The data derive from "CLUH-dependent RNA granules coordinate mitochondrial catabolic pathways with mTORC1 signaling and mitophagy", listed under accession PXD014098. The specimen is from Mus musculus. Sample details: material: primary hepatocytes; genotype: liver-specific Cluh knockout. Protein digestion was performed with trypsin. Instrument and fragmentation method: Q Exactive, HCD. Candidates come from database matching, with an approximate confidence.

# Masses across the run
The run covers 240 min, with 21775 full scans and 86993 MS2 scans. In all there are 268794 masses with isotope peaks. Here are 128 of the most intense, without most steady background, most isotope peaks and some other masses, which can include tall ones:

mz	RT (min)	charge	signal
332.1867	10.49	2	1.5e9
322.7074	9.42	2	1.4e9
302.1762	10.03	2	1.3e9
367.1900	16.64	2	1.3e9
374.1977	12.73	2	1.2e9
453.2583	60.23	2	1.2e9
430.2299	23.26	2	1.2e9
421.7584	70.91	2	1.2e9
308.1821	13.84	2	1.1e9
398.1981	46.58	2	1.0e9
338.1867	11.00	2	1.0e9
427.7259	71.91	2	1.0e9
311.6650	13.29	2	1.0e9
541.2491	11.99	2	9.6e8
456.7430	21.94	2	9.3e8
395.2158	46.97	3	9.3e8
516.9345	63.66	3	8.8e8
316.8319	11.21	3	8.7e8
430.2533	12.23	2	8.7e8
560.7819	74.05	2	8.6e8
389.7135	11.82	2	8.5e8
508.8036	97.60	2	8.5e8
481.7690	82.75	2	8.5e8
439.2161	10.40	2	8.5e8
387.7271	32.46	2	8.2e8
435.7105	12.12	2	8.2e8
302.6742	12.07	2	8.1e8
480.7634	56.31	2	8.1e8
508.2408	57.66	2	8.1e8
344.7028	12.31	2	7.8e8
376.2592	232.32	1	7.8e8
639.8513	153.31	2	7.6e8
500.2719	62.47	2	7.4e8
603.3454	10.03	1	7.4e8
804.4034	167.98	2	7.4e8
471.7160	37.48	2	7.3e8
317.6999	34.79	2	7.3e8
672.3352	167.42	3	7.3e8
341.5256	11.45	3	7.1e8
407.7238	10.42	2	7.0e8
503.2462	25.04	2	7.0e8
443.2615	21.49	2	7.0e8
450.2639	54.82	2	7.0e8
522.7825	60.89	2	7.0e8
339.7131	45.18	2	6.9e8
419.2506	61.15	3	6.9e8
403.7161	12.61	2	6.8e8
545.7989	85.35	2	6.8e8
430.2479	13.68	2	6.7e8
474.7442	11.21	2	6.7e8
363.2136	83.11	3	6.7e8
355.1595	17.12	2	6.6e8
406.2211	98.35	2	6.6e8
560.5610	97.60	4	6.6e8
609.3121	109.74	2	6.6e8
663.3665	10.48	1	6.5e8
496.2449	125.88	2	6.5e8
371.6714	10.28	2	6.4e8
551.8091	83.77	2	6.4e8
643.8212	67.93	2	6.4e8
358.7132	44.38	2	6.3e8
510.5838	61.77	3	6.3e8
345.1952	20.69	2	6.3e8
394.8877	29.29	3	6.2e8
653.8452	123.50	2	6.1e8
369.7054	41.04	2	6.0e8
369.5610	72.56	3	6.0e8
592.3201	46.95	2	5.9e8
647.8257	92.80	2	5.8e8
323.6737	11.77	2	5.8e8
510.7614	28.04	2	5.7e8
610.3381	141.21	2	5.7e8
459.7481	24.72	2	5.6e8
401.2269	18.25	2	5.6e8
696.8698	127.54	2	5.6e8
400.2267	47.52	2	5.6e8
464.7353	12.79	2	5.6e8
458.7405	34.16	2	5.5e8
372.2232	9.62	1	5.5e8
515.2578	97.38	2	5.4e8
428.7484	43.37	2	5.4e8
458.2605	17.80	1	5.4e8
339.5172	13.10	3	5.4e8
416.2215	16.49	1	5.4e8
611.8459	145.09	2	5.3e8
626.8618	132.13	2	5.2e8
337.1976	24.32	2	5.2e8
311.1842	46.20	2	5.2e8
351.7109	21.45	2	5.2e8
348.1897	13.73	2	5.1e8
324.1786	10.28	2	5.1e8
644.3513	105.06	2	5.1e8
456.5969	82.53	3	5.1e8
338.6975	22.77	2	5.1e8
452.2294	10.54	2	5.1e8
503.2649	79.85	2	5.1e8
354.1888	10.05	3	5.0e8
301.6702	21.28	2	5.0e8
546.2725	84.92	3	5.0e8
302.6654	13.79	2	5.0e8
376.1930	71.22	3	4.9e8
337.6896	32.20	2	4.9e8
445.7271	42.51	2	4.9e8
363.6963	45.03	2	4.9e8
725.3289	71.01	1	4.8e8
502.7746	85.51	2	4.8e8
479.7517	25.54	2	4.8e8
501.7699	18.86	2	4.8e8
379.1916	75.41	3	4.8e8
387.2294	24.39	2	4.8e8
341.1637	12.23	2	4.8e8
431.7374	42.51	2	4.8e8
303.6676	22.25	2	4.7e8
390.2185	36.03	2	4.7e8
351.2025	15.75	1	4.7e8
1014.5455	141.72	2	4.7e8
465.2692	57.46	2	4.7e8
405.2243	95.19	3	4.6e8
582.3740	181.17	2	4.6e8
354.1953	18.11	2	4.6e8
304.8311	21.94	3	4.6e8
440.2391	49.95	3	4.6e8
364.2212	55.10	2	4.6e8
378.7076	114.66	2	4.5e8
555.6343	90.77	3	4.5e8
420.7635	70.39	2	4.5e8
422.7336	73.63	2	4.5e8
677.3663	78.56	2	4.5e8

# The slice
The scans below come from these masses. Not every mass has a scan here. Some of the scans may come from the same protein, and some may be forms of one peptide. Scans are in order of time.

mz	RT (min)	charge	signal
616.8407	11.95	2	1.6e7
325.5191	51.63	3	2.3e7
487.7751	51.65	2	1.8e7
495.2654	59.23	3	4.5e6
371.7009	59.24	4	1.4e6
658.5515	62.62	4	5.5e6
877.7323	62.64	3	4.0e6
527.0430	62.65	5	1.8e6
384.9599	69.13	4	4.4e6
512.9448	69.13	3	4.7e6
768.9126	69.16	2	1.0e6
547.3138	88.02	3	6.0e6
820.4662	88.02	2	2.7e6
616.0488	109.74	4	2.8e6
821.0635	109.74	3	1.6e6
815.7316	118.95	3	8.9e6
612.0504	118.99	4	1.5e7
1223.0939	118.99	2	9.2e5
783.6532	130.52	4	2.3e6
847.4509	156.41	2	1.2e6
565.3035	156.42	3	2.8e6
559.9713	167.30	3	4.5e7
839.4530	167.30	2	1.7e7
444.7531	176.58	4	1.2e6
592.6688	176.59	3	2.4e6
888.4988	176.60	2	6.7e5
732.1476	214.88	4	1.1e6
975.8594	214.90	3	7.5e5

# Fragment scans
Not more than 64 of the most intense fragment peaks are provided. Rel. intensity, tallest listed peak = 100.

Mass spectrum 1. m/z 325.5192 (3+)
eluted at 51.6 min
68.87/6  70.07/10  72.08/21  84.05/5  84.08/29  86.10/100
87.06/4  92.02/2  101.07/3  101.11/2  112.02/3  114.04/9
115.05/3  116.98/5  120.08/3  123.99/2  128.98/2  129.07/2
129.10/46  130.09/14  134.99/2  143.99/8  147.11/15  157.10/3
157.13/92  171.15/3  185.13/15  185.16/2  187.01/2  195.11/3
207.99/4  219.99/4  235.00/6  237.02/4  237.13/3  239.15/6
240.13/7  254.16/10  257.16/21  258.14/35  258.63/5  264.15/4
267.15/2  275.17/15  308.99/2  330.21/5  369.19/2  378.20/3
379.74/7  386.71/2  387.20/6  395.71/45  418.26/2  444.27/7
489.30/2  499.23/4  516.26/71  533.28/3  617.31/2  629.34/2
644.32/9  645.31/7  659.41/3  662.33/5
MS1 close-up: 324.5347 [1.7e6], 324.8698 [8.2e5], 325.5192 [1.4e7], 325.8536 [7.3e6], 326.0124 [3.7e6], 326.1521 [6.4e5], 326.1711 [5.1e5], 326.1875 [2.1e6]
Proposed peptides:
  ALPRFDQK, 90%
What each peak is: 70.07 (immonium P), 84.05 (immonium Q-NH3), 84.08 (immonium K-NH3), 86.10 (immonium L/I), 101.07 (immonium Q), 101.11 (immonium K), 120.08 (immonium F), 129.10 (y1-H2O+), 130.09 (y1-NH3+), 147.11 (y1+), 157.13 (a2+), 185.13 (b2+), 254.16 (int PR), 257.16 (y2-H2O+), 258.14 (y2-NH3+), 264.15 (y6+++), 275.17 (y2+), 386.71 (y6-H2O++), 387.20 (y6-NH3++), 395.71 (y6++), 516.26 (int PRFD), 644.32 (int PRFDQ)

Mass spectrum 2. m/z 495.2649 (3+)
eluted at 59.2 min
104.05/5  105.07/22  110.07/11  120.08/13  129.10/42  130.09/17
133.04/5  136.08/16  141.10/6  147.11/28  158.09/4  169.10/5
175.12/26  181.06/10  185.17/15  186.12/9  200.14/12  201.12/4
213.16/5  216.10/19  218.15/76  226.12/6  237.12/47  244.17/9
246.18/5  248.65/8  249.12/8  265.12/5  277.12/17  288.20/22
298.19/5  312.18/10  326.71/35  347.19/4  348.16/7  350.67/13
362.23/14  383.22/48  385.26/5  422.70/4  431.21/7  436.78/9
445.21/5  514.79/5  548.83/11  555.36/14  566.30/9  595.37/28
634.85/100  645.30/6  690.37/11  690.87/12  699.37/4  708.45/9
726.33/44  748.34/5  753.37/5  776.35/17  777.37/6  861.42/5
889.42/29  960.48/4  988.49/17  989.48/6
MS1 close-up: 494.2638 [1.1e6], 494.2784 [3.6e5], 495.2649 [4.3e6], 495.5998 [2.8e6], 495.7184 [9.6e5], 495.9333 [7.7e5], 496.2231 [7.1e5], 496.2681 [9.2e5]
Proposed peptides:
  SQGDRTMLVIAHR, 99%
What each peak is: 104.05 (immonium M), 110.07 (immonium H), 158.09 (y1-NH3+), 175.12 (y1+), 216.10 (b2+), 248.65 (y4++), 298.19 (y5++), 312.18 (y2+), 383.22 (y3+), 548.83 (y9++), 595.37 (y5+), 634.85 (y11++), 645.30 (b6+), 690.37 (y12-NH3++), 690.87 (y12-NH3++ isotope), 708.45 (y6+), 889.42 (b8+), 988.49 (b9+)

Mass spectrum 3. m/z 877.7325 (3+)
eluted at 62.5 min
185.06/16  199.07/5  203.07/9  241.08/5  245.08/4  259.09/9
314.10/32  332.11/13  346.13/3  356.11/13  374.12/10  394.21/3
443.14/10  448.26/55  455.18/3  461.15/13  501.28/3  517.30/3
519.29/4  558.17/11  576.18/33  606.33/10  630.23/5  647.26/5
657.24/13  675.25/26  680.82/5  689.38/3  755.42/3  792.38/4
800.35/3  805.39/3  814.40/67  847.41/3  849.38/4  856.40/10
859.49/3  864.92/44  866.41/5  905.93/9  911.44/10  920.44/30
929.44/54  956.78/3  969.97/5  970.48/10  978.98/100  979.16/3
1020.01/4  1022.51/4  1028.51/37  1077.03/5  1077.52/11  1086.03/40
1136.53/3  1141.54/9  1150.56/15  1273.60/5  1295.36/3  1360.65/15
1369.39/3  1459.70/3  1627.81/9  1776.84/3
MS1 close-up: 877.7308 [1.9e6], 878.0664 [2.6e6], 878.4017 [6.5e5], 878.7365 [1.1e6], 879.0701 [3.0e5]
Proposed peptides:
  DSEEDVVETPAVSHDEHTHQEIK, 99%
What each peak is: 185.06 (b2-H2O+), 203.07 (b2+), 241.08 (int EE-H2O), 245.08 (int ED), 259.09 (int EE), 314.10 (b3-H2O+), 332.11 (b3+), 346.13 (int SEE), 356.11 (int EED-H2O), 374.12 (int EED), 443.14 (b4-H2O+), 461.15 (b4+), 517.30 (y4+), 558.17 (b5-H2O+), 576.18 (b5+), 647.26 (a6+), 657.24 (b6-H2O+), 675.25 (b6+), 680.82 (y11++), 755.42 (y6+), 805.39 (y14-H2O++), 814.40 (y14++), 856.40 (y15-NH3++), 864.92 (y15++), 920.44 (y16-H2O++), 929.44 (y16++), 969.97 (y17-H2O++), 970.48 (y17-H2O++ isotope), 978.98 (y17++), 1028.51 (y18++), 1077.03 (y19-H2O++), 1077.52 (y19-NH3++), 1086.03 (y19++), 1136.53 (y9+), 1141.54 (y20-H2O++), 1273.60 (y10+), 1459.70 (y12+)

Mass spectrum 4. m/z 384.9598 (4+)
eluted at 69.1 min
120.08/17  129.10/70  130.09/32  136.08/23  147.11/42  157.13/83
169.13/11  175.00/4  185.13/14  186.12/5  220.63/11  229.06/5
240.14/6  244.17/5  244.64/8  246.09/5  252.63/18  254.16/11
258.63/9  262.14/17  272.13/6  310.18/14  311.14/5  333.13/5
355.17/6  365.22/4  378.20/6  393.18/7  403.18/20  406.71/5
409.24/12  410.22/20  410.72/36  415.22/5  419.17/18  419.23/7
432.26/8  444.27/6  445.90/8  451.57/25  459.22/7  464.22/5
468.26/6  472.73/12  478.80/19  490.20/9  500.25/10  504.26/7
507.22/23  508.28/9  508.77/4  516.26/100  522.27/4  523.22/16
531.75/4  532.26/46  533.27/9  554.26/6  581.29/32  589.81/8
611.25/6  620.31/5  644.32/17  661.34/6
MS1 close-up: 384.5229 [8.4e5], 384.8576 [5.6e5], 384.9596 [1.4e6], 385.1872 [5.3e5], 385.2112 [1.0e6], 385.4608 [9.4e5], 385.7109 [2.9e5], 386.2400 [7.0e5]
Against scan 1, this peptide measures about 562.27 Da heavier. Shared peaks include scan 1's b2+ and y1+. Moved by the same mass, divided by the ion's charge: scan 1's y6+++ to 451.57 (y11+++ here).
Proposed peptides:
  ALPRFDQKGDVYK, 99%
What each peak is: 120.08 (immonium F), 129.10 (y1-H2O+), 130.09 (y1-NH3+), 136.08 (immonium Y), 147.11 (y1+), 157.13 (a2+), 185.13 (b2+), 272.13 (int GDV), 310.18 (y2+), 409.24 (y3+), 410.22 (y7-H2O++), 410.72 (y7-NH3++), 419.23 (y7++), 451.57 (y11+++), 516.26 (int PRFD), 581.29 (y5+), 644.32 (int PRFDQ)
Probable second peptide in the scan: M(+15.99)RDILNMDK (3+), giving 262.14 (y2+), 393.18 (y3+), 419.17 (b3+), 507.22 (y4+), 532.26 (b4+), 620.31 (y5+)

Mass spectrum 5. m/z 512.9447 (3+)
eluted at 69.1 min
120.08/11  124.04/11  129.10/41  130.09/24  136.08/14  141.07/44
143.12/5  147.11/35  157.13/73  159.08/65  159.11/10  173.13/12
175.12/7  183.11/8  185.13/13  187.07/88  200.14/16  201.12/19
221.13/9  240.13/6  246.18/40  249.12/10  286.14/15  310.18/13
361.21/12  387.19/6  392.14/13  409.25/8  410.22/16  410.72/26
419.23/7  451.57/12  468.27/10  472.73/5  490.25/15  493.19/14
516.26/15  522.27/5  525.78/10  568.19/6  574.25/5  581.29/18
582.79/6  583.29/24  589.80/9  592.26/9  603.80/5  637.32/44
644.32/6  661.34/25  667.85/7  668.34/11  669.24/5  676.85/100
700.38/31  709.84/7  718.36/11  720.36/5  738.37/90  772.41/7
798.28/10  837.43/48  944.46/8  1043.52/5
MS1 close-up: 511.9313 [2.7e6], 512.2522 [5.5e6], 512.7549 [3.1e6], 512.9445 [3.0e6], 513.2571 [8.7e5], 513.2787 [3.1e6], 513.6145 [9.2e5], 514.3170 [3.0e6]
The same neutral mass as scan 4, at another charge and at about the same time. Shared peaks include that scan's b2+, y1+, y2+, y3+, y5+, y7++ and y11+++.
Proposed peptides:
  ALPRFDQKGDVYK, 99%
What each peak is: 120.08 (immonium F), 129.10 (y1-H2O+), 130.09 (y1-NH3+), 136.08 (immonium Y), 147.11 (y1+), 157.13 (a2+), 185.13 (b2+), 310.18 (y2+), 409.25 (y3+), 410.22 (y7-H2O++), 410.72 (y7-NH3++), 419.23 (y7++), 451.57 (y11+++), 516.26 (int PRFD), 581.29 (y5+), 644.32 (int PRFDQ), 667.85 (y11-H2O++), 668.34 (y11-NH3++), 676.85 (y11++), 700.38 (b6+), 772.41 (int PRFDQK)

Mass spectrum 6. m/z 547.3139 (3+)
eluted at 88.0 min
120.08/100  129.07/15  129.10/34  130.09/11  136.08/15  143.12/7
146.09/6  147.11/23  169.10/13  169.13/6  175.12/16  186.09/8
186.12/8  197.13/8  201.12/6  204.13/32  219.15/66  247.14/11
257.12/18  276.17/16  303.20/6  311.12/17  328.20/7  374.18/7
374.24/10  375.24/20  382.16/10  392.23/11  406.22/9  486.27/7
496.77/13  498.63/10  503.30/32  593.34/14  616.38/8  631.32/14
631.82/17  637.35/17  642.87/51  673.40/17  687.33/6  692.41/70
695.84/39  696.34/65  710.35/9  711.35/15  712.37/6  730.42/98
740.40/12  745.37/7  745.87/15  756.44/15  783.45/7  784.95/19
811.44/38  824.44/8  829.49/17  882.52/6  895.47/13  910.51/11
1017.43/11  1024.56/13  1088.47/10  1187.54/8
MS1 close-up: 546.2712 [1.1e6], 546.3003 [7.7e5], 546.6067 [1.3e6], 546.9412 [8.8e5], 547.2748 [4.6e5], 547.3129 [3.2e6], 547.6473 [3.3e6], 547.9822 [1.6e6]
Proposed peptides:
  AGQVVREAVGGLQTVR, 99%
What each peak is: 129.07 (b2+), 175.12 (y1+), 186.09 (int GQ), 201.12 (int TV), 257.12 (b3+), 328.20 (y6-H2O++), 375.24 (y3+), 406.22 (b8++), 486.27 (y4-NH3+), 503.30 (y4+), 593.34 (y11++), 616.38 (y5+), 642.87 (y12++), 673.40 (y6+), 692.41 (y13++), 730.42 (y7+), 740.40 (b7+), 756.44 (y14++), 783.45 (a8+), 784.95 (y15++), 811.44 (b8+), 829.49 (y8+), 882.52 (y9-H2O+), 910.51 (b9+), 1024.56 (b11+)

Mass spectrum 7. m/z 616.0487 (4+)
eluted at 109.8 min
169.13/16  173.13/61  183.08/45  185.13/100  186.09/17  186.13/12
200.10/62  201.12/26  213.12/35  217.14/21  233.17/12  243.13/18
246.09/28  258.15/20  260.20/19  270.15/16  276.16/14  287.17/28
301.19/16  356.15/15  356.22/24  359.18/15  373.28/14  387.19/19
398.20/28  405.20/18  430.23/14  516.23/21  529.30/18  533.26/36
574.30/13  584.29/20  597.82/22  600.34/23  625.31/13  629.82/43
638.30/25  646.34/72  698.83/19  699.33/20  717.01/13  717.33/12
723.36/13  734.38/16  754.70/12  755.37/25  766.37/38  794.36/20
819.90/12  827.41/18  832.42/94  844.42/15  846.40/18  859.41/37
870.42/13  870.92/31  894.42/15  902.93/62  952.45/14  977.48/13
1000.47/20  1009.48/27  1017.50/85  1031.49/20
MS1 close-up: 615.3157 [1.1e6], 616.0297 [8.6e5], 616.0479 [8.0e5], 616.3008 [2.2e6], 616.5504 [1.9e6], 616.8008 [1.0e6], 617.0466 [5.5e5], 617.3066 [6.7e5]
Proposed peptides:
  AQIMNVSWSADHRVIDGATM(+15.99)SR, 90%
What each peak is: 183.08 (b2-NH3+), 200.10 (b2+), 359.18 (int IMN), 574.30 (y6-CH4SO+), 597.82 (y11-CH4SO++), 629.82 (y11++), 638.30 (y6+), 717.01 (y19+++), 734.38 (y14-CH4SO++), 754.70 (y20+++), 766.37 (y14++), 827.41 (y15-CH4SO++), 859.41 (y15++), 870.92 (y16-CH4SO++), 894.42 (y16-NH3++), 902.93 (y16++), 952.45 (y17++), 977.48 (y18-CH4SO++), 1000.47 (b9-NH3+), 1009.48 (y18++)

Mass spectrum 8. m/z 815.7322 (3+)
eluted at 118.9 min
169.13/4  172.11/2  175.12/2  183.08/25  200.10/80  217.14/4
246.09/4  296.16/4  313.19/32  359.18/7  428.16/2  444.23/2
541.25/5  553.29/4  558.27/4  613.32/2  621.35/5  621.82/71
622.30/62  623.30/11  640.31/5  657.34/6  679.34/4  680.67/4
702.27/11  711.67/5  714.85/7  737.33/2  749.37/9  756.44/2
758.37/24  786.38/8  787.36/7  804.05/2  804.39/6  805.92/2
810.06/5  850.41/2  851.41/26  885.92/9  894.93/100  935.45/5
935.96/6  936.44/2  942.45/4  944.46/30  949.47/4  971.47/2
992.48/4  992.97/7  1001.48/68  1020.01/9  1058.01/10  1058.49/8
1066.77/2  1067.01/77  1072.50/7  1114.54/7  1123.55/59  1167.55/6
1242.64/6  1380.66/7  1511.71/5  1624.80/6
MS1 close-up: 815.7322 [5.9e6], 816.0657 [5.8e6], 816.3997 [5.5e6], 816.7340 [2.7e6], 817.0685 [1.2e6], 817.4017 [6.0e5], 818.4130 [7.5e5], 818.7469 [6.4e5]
Relative to scan 7, the neutral mass is about 15.99 Da lighter. Recurring here: that scan's b2+. Moved by the same mass, divided by the ion's charge: scan 7's y6+ to 622.30, y11++ to 621.82, y14++ to 758.37, y15++ to 851.41, y16++ to 894.93.
Proposed peptides:
  AQIMNVSWSADHRVIDGATMSR, 99%
What each peak is: 172.11 (a2+), 175.12 (y1+), 183.08 (b2-NH3+), 200.10 (b2+), 246.09 (int MN), 296.16 (b3-NH3+), 313.19 (b3+), 359.18 (int IMN), 444.23 (b4+), 541.25 (b5-NH3+), 553.29 (y10++), 558.27 (b5+), 621.82 (y11++), 622.30 (y6+), 640.31 (b6-NH3+), 657.34 (b6+), 679.34 (y12++), 711.67 (y19+++), 714.85 (y13++), 737.33 (y7+), 749.37 (y14-H2O++), 758.37 (y14++), 810.06 (p-NH3+++), 850.41 (y8+), 851.41 (y15++), 885.92 (y16-H2O++), 894.93 (y16++), 935.45 (y17-H2O++), 935.96 (y17-NH3++), 944.46 (y17++), 949.47 (y9+), 992.48 (y18-H2O++), 992.97 (y18-NH3++), 1001.48 (y18++), 1058.01 (y19-H2O++), 1058.49 (y19-NH3++), 1067.01 (y19++), 1114.54 (y20-H2O++), 1123.55 (y20++), 1242.64 (y11+)

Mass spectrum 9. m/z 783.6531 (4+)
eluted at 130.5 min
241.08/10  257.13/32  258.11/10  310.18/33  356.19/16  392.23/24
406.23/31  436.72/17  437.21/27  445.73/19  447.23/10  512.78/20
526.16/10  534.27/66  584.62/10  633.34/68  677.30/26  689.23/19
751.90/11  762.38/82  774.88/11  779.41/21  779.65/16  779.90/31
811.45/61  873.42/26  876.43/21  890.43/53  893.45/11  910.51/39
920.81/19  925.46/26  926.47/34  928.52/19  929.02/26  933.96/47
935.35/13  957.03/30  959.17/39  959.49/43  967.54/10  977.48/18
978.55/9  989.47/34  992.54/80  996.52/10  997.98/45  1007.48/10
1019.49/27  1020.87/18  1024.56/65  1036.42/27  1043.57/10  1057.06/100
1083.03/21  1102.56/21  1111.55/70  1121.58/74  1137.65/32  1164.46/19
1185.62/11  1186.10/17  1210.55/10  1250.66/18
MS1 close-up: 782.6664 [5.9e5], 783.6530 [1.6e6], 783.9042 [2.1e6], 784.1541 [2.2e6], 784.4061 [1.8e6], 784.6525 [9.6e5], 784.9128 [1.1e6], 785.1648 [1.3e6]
Against scan 6, this peptide measures about 1491.66 Da heavier. Recurring here: that scan's b3+, b8+, b8++, b9+ and b11+.
Proposed peptides:
  AGQVVREAVGGLQTVRSFGAEEQEVSHYK, 99%
What each peak is: 257.13 (b3+), 258.11 (int EQ), 310.18 (y2+), 356.19 (b4+), 406.23 (b8++), 436.72 (y7-H2O++), 437.21 (y7-NH3++), 445.73 (y7++), 447.23 (y3+), 512.78 (b11++), 534.27 (y4+), 633.34 (y5+), 762.38 (y6+), 779.41 (p-NH3++++), 779.65 (p-NH3++++ isotope), 779.90 (p-NH3++++ 2nd isotope), 811.45 (b8+), 873.42 (y7-NH3+), 890.43 (y7+), 910.51 (b9+), 928.52 (b18++), 929.02 (b18++ isotope), 933.96 (y16++), 957.03 (b19++), 959.17 (y26+++), 967.54 (b10+), 989.47 (y17-NH3++), 992.54 (b20++), 997.98 (y17++), 1019.49 (y8+), 1020.87 (y28+++), 1024.56 (b11+), 1057.06 (b21++), 1083.03 (y19++), 1102.56 (y20-H2O++), 1111.55 (y20++), 1121.58 (b22++), 1137.65 (b12+), 1185.62 (b23++)

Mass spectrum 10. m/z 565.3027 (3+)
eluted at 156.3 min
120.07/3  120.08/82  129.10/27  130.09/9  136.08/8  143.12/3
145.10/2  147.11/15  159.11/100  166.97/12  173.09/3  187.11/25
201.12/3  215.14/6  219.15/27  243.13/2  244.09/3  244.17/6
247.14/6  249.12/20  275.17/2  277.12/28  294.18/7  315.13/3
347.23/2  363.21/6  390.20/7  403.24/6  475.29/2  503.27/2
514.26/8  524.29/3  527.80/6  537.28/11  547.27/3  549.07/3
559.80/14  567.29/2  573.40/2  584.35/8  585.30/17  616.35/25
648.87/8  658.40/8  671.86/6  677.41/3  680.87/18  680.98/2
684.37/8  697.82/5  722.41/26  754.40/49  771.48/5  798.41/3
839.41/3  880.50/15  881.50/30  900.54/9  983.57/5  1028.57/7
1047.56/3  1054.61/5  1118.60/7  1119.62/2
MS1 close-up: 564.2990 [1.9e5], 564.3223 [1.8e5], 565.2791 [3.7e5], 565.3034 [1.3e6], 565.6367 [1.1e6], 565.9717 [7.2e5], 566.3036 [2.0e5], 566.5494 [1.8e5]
Proposed peptides:
  SVFEIAM(+15.99)ELNRLQK, 99%
What each peak is: 120.08 (immonium F), 129.10 (y1-H2O+), 130.09 (y1-NH3+), 147.11 (y1+), 159.11 (a2+), 187.11 (b2+), 215.14 (int EI-CO), 219.15 (int VF-CO), 243.13 (int EI), 247.14 (int VF), 249.12 (int FE-CO), 275.17 (y2+), 277.12 (int FE), 390.20 (int FEI), 503.27 (y12+++), 524.29 (y8++), 527.80 (y9-CH4SO++), 559.80 (y9++), 584.35 (y10-CH4SO++), 616.35 (y10++), 648.87 (y11-CH4SO++), 658.40 (y5+), 671.86 (y11-H2O++), 680.87 (y11++), 722.41 (y12-CH4SO++), 754.40 (y12++), 983.57 (y8-CH4SO+), 1047.56 (y8+), 1054.61 (y9-CH4SO+), 1118.60 (y9+)

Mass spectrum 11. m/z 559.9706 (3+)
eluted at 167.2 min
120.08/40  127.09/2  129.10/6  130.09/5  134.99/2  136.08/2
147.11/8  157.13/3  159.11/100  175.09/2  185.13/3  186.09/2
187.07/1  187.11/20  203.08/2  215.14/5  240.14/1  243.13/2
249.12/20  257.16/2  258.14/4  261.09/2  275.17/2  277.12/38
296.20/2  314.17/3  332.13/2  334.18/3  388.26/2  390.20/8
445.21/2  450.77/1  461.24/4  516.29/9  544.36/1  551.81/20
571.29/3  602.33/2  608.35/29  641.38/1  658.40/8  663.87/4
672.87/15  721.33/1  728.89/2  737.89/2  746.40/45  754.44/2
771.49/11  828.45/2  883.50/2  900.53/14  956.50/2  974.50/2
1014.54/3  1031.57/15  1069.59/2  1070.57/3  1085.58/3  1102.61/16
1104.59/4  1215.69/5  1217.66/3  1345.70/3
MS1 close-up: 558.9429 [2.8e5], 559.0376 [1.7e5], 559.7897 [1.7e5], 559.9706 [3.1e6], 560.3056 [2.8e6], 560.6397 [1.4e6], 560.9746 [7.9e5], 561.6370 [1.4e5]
Against scan 10, this peptide measures about 16.00 Da lighter. The peaks in common include that scan's b2+, y1+, y2+ and y5+. Moved by the same mass, divided by the ion's charge: that scan's y8+ to 1031.57, y8++ to 516.29, y9+ to 1102.61, y9++ to 551.81, y10++ to 608.35.
Proposed peptides:
  SVFEIAMELNRLQK, 99%
What each peak is: 120.08 (immonium F), 129.10 (y1-H2O+), 130.09 (y1-NH3+), 147.11 (y1+), 157.13 (int IA-CO), 159.11 (a2+), 175.09 (int AM-CO), 185.13 (int IA), 187.11 (b2+), 203.08 (int AM), 215.14 (int EI-CO), 243.13 (int EI), 249.12 (int FE-CO), 257.16 (y2-H2O+), 258.14 (y2-NH3+), 261.09 (int ME), 275.17 (y2+), 277.12 (int FE), 314.17 (int EIA), 332.13 (int AME), 334.18 (b3+), 388.26 (y3+), 390.20 (int FEI), 445.21 (b4-H2O+), 450.77 (y7++), 461.24 (int FEIA), 516.29 (y8++), 544.36 (y4+), 551.81 (y9++), 608.35 (y10++), 641.38 (y5-NH3+), 658.40 (y5+), 663.87 (y11-H2O++), 672.87 (y11++), 737.89 (y12-NH3++), 746.40 (y12++), 771.49 (y6+), 883.50 (y7-NH3+), 900.53 (y7+), 1014.54 (y8-NH3+), 1031.57 (y8+), 1085.58 (y9-NH3+), 1102.61 (y9+), 1215.69 (y10+)

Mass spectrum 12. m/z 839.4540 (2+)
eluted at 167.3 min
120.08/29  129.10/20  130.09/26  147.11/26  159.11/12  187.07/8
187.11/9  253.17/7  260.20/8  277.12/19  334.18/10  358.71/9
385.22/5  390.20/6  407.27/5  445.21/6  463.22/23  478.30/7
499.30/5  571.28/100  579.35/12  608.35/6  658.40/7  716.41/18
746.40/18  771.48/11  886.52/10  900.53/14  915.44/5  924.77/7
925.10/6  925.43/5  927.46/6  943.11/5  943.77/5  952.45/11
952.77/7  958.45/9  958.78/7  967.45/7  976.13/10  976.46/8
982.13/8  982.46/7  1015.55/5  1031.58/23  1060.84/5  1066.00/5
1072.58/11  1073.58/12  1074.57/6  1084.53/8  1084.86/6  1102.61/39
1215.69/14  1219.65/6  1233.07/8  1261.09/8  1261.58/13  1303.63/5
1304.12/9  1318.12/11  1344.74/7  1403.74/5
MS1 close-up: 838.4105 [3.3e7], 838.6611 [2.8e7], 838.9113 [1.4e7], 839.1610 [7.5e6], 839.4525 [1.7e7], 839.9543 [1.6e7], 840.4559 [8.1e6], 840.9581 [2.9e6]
Same neutral mass as scan 11, in a different charge state and at about the same time. Shared peaks include that scan's y5+, y6+, y7+, y8+, y9+, y10+, y10++ and y12++.
Proposed peptides:
  SVFEIAMELNRLQK, 99%
What each peak is: 120.08 (immonium F), 129.10 (y1-H2O+), 130.09 (y1-NH3+), 147.11 (y1+), 159.11 (a2+), 187.11 (b2+), 334.18 (b3+), 390.20 (int FEI), 445.21 (b4-H2O+), 463.22 (b4+), 608.35 (y10++), 658.40 (y5+), 746.40 (y12++), 771.48 (y6+), 900.53 (y7+), 1031.58 (y8+), 1102.61 (y9+), 1215.69 (y10+), 1344.74 (y11+), 1403.74 (b12+)

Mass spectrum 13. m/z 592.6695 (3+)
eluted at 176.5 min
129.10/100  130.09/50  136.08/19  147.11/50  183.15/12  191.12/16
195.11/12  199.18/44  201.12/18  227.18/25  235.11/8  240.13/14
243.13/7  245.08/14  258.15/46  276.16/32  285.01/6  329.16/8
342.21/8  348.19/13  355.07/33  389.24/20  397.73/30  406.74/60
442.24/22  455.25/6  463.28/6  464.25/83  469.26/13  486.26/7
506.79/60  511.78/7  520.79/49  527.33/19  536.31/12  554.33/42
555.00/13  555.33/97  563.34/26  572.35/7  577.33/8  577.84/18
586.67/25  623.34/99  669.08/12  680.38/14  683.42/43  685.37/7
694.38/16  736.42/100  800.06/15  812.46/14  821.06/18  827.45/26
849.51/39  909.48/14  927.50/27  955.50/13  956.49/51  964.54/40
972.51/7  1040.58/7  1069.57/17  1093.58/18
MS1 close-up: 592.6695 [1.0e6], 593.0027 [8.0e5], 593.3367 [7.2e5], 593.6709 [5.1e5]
Proposed peptides:
  DGRILKEDILSFLEK, 99%
What each peak is: 129.10 (y1-H2O+), 130.09 (y1-NH3+), 147.11 (y1+), 199.18 (int IL-CO), 201.12 (int LS), 227.18 (int IL), 235.11 (int SF), 243.13 (int LE), 245.08 (int ED), 258.15 (y2-H2O+), 276.16 (y2+), 329.16 (b3+), 342.21 (b6++), 348.19 (int LSF), 389.24 (y3+), 397.73 (b7-H2O++), 406.74 (b7++), 442.24 (b4+), 455.25 (b8-H2O++), 464.25 (b8++), 486.26 (int LKED), 511.78 (b9-H2O++), 520.79 (b9++), 527.33 (a5+), 536.31 (y4+), 554.33 (y14+++), 555.33 (b5+), 577.33 (b10++), 586.67 (p-H2O+++), 623.34 (y5+), 683.42 (b6+), 694.38 (b12++), 736.42 (y6+), 812.46 (b7+), 849.51 (y7+), 909.48 (b8-H2O+), 927.50 (b8+), 964.54 (y8+), 1040.58 (b9+), 1093.58 (y9+)

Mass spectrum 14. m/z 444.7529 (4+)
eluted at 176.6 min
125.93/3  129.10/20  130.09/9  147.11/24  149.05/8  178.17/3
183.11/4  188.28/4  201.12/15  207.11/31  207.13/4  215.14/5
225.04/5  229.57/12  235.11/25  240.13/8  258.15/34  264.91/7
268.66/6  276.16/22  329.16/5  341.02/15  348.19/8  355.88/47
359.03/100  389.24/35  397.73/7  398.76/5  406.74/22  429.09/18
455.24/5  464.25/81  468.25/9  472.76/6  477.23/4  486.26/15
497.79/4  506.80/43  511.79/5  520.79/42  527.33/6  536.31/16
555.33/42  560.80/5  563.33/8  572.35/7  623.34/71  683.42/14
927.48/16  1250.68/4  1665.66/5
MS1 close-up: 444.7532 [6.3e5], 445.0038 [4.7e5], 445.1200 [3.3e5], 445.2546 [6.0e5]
Same neutral mass as scan 13, in a different charge state and at about the same time. Shared peaks include that scan's b8+, b8++, b9++, y1+, y2+, y3+, y4+ and y5+.
Proposed peptides:
  DGRILKEDILSFLEK, 99%
What each peak is: 129.10 (y1-H2O+), 130.09 (y1-NH3+), 147.11 (y1+), 183.11 (int LS-H2O), 201.12 (int LS), 207.11 (int SF-CO), 235.11 (int SF), 258.15 (y2-H2O+), 268.66 (y4++), 276.16 (y2+), 329.16 (b3+), 348.19 (int LSF), 389.24 (y3+), 397.73 (b7-H2O++), 406.74 (b7++), 455.24 (b8-H2O++), 464.25 (b8++), 486.26 (int LKED), 511.79 (b9-H2O++), 520.79 (b9++), 527.33 (a5+), 536.31 (y4+), 555.33 (b5+), 623.34 (y5+), 683.42 (b6+), 927.48 (b8+)

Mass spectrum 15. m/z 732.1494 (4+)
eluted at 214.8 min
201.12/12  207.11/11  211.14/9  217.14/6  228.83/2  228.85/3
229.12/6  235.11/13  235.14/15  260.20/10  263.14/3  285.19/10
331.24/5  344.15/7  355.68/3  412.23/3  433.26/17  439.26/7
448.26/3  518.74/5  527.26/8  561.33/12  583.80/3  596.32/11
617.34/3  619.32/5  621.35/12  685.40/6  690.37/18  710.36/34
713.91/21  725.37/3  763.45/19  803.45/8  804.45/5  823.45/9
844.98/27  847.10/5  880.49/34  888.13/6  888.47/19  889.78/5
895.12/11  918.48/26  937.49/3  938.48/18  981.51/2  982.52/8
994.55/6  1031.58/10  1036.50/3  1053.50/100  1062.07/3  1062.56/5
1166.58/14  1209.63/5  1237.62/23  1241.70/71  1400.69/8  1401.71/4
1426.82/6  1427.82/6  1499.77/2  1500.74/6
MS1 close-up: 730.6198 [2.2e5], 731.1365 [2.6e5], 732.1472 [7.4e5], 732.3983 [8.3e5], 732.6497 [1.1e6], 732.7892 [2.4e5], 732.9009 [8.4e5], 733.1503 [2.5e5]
Proposed peptides:
  RLYYNLDDIAYVGKPLIDIETEALK, 99%
What each peak is: 201.12 (int LD-CO), 207.11 (int AY-CO), 211.14 (int PL), 229.12 (int LD), 235.11 (int AY), 235.14 (int YV-CO), 260.20 (y2+), 263.14 (int YV), 285.19 (int VGK), 331.24 (y3+), 344.15 (int LDD), 355.68 (b5++), 412.23 (b6++), 433.26 (b3+), 439.26 (int PLID), 448.26 (int YVGK), 518.74 (b8-NH3++), 527.26 (b8++), 561.33 (y5+), 583.80 (b9++), 596.32 (b4+), 619.32 (b10++), 621.35 (y11++), 685.40 (y12++), 690.37 (y6+), 710.36 (b5+), 713.91 (y13++), 763.45 (y14++), 803.45 (y7+), 823.45 (b6+), 844.98 (y15++), 880.49 (y16++), 918.48 (y8+), 938.48 (b7+), 994.55 (y18++), 1031.58 (y9+), 1053.50 (b8+), 1062.07 (b18++), 1166.58 (b9+), 1209.63 (a10+), 1237.62 (b10+), 1241.70 (y11+), 1400.69 (b11+), 1426.82 (y13+), 1427.82 (y13+ isotope), 1499.77 (b12+)

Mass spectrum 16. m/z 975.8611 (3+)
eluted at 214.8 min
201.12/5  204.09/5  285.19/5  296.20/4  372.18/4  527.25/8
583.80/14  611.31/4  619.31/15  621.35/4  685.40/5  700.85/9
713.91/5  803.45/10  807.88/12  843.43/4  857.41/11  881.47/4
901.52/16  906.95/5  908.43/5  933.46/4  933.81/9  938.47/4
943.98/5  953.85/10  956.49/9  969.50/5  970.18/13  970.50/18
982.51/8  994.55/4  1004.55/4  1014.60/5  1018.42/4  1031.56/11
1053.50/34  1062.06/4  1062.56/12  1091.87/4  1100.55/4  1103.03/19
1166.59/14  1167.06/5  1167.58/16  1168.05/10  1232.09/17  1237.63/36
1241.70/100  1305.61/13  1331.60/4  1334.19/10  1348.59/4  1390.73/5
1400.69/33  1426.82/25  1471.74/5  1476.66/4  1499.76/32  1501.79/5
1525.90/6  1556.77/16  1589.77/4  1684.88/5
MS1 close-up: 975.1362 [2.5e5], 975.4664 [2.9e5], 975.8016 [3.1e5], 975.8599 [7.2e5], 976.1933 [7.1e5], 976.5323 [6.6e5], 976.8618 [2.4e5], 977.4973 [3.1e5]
The same neutral mass as scan 15, in a different charge state and at about the same time. Recurring here: scan 15's y7+, y9+, y11+, y11++, y12++, y13+, y13++ and y18++.
Proposed peptides:
  RLYYNLDDIAYVGKPLIDIETEALK, 90%
What each peak is: 285.19 (int VGK), 527.25 (b8++), 583.80 (b9++), 619.31 (b10++), 621.35 (y11++), 685.40 (y12++), 700.85 (b11++), 713.91 (y13++), 803.45 (y7+), 938.47 (b7+), 970.18 (p-NH3+++), 994.55 (y18++), 1004.55 (b17++), 1031.56 (y9+), 1053.50 (b8+), 1062.06 (b18++), 1166.59 (b9+), 1237.63 (b10+), 1241.70 (y11+), 1400.69 (b11+), 1426.82 (y13+), 1499.76 (b12+), 1525.90 (y14+), 1556.77 (b13+), 1684.88 (b14+)

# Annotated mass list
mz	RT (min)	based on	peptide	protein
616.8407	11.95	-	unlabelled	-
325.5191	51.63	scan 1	ALPRFDQK	Dbt
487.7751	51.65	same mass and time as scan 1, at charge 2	ALPRFDQK	Dbt
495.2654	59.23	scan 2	SQGDRTMLVIAHR	Tap2
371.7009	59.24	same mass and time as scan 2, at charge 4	SQGDRTMLVIAHR	Tap2
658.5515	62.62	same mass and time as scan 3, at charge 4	DSEEDVVETPAVSHDEHTHQEIK	Dbt
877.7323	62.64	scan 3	DSEEDVVETPAVSHDEHTHQEIK	Dbt
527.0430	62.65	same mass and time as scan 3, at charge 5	DSEEDVVETPAVSHDEHTHQEIK	Dbt
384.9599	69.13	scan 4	ALPRFDQKGDVYK	Dbt
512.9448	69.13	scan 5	ALPRFDQKGDVYK	Dbt
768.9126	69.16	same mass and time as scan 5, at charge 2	ALPRFDQKGDVYK	Dbt
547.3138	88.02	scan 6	AGQVVREAVGGLQTVR	Tap2
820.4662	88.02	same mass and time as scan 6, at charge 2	AGQVVREAVGGLQTVR	Tap2
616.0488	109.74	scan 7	AQIMNVSWSADHRVIDGATM(+15.99)SR	Dbt
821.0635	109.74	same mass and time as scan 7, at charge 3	AQIMNVSWSADHRVIDGATM(+15.99)SR	Dbt
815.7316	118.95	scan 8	AQIMNVSWSADHRVIDGATMSR	Dbt
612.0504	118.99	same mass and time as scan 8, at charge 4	AQIMNVSWSADHRVIDGATMSR	Dbt
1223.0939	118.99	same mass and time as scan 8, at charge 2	AQIMNVSWSADHRVIDGATMSR	Dbt
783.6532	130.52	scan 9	AGQVVREAVGGLQTVRSFGAEEQEVSHYK	Tap2
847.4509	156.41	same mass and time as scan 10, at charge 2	SVFEIAM(+15.99)ELNRLQK	Dbt
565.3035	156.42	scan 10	SVFEIAM(+15.99)ELNRLQK	Dbt
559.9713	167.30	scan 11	SVFEIAMELNRLQK	Dbt
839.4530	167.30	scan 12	SVFEIAMELNRLQK	Dbt
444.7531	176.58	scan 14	DGRILKEDILSFLEK	Dbt
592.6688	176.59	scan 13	DGRILKEDILSFLEK	Dbt
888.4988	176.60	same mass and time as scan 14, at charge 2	DGRILKEDILSFLEK	Dbt
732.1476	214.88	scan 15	RLYYNLDDIAYVGKPLIDIETEALK	Dbt
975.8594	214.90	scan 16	RLYYNLDDIAYVGKPLIDIETEALK	Dbt

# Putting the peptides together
- Scans 1, 3, 4, 5, 7, 8, 10, 11, 12, 13, 14, 15 and 16: 7 peptides of Lipoamide acyltransferase component of branched-chain alpha-keto acid dehydrogenase complex, mitochondrial (Dbt, P53395). These scans cover residues 120-167, 197-211, 366-379 and 428-462 of its 482 residues.
- Scans 2, 6 and 9: 3 peptides of Antigen peptide transporter 2 (Tap2, P36371). These scans cover residues 327-355 and 649-661 of its 702 residues.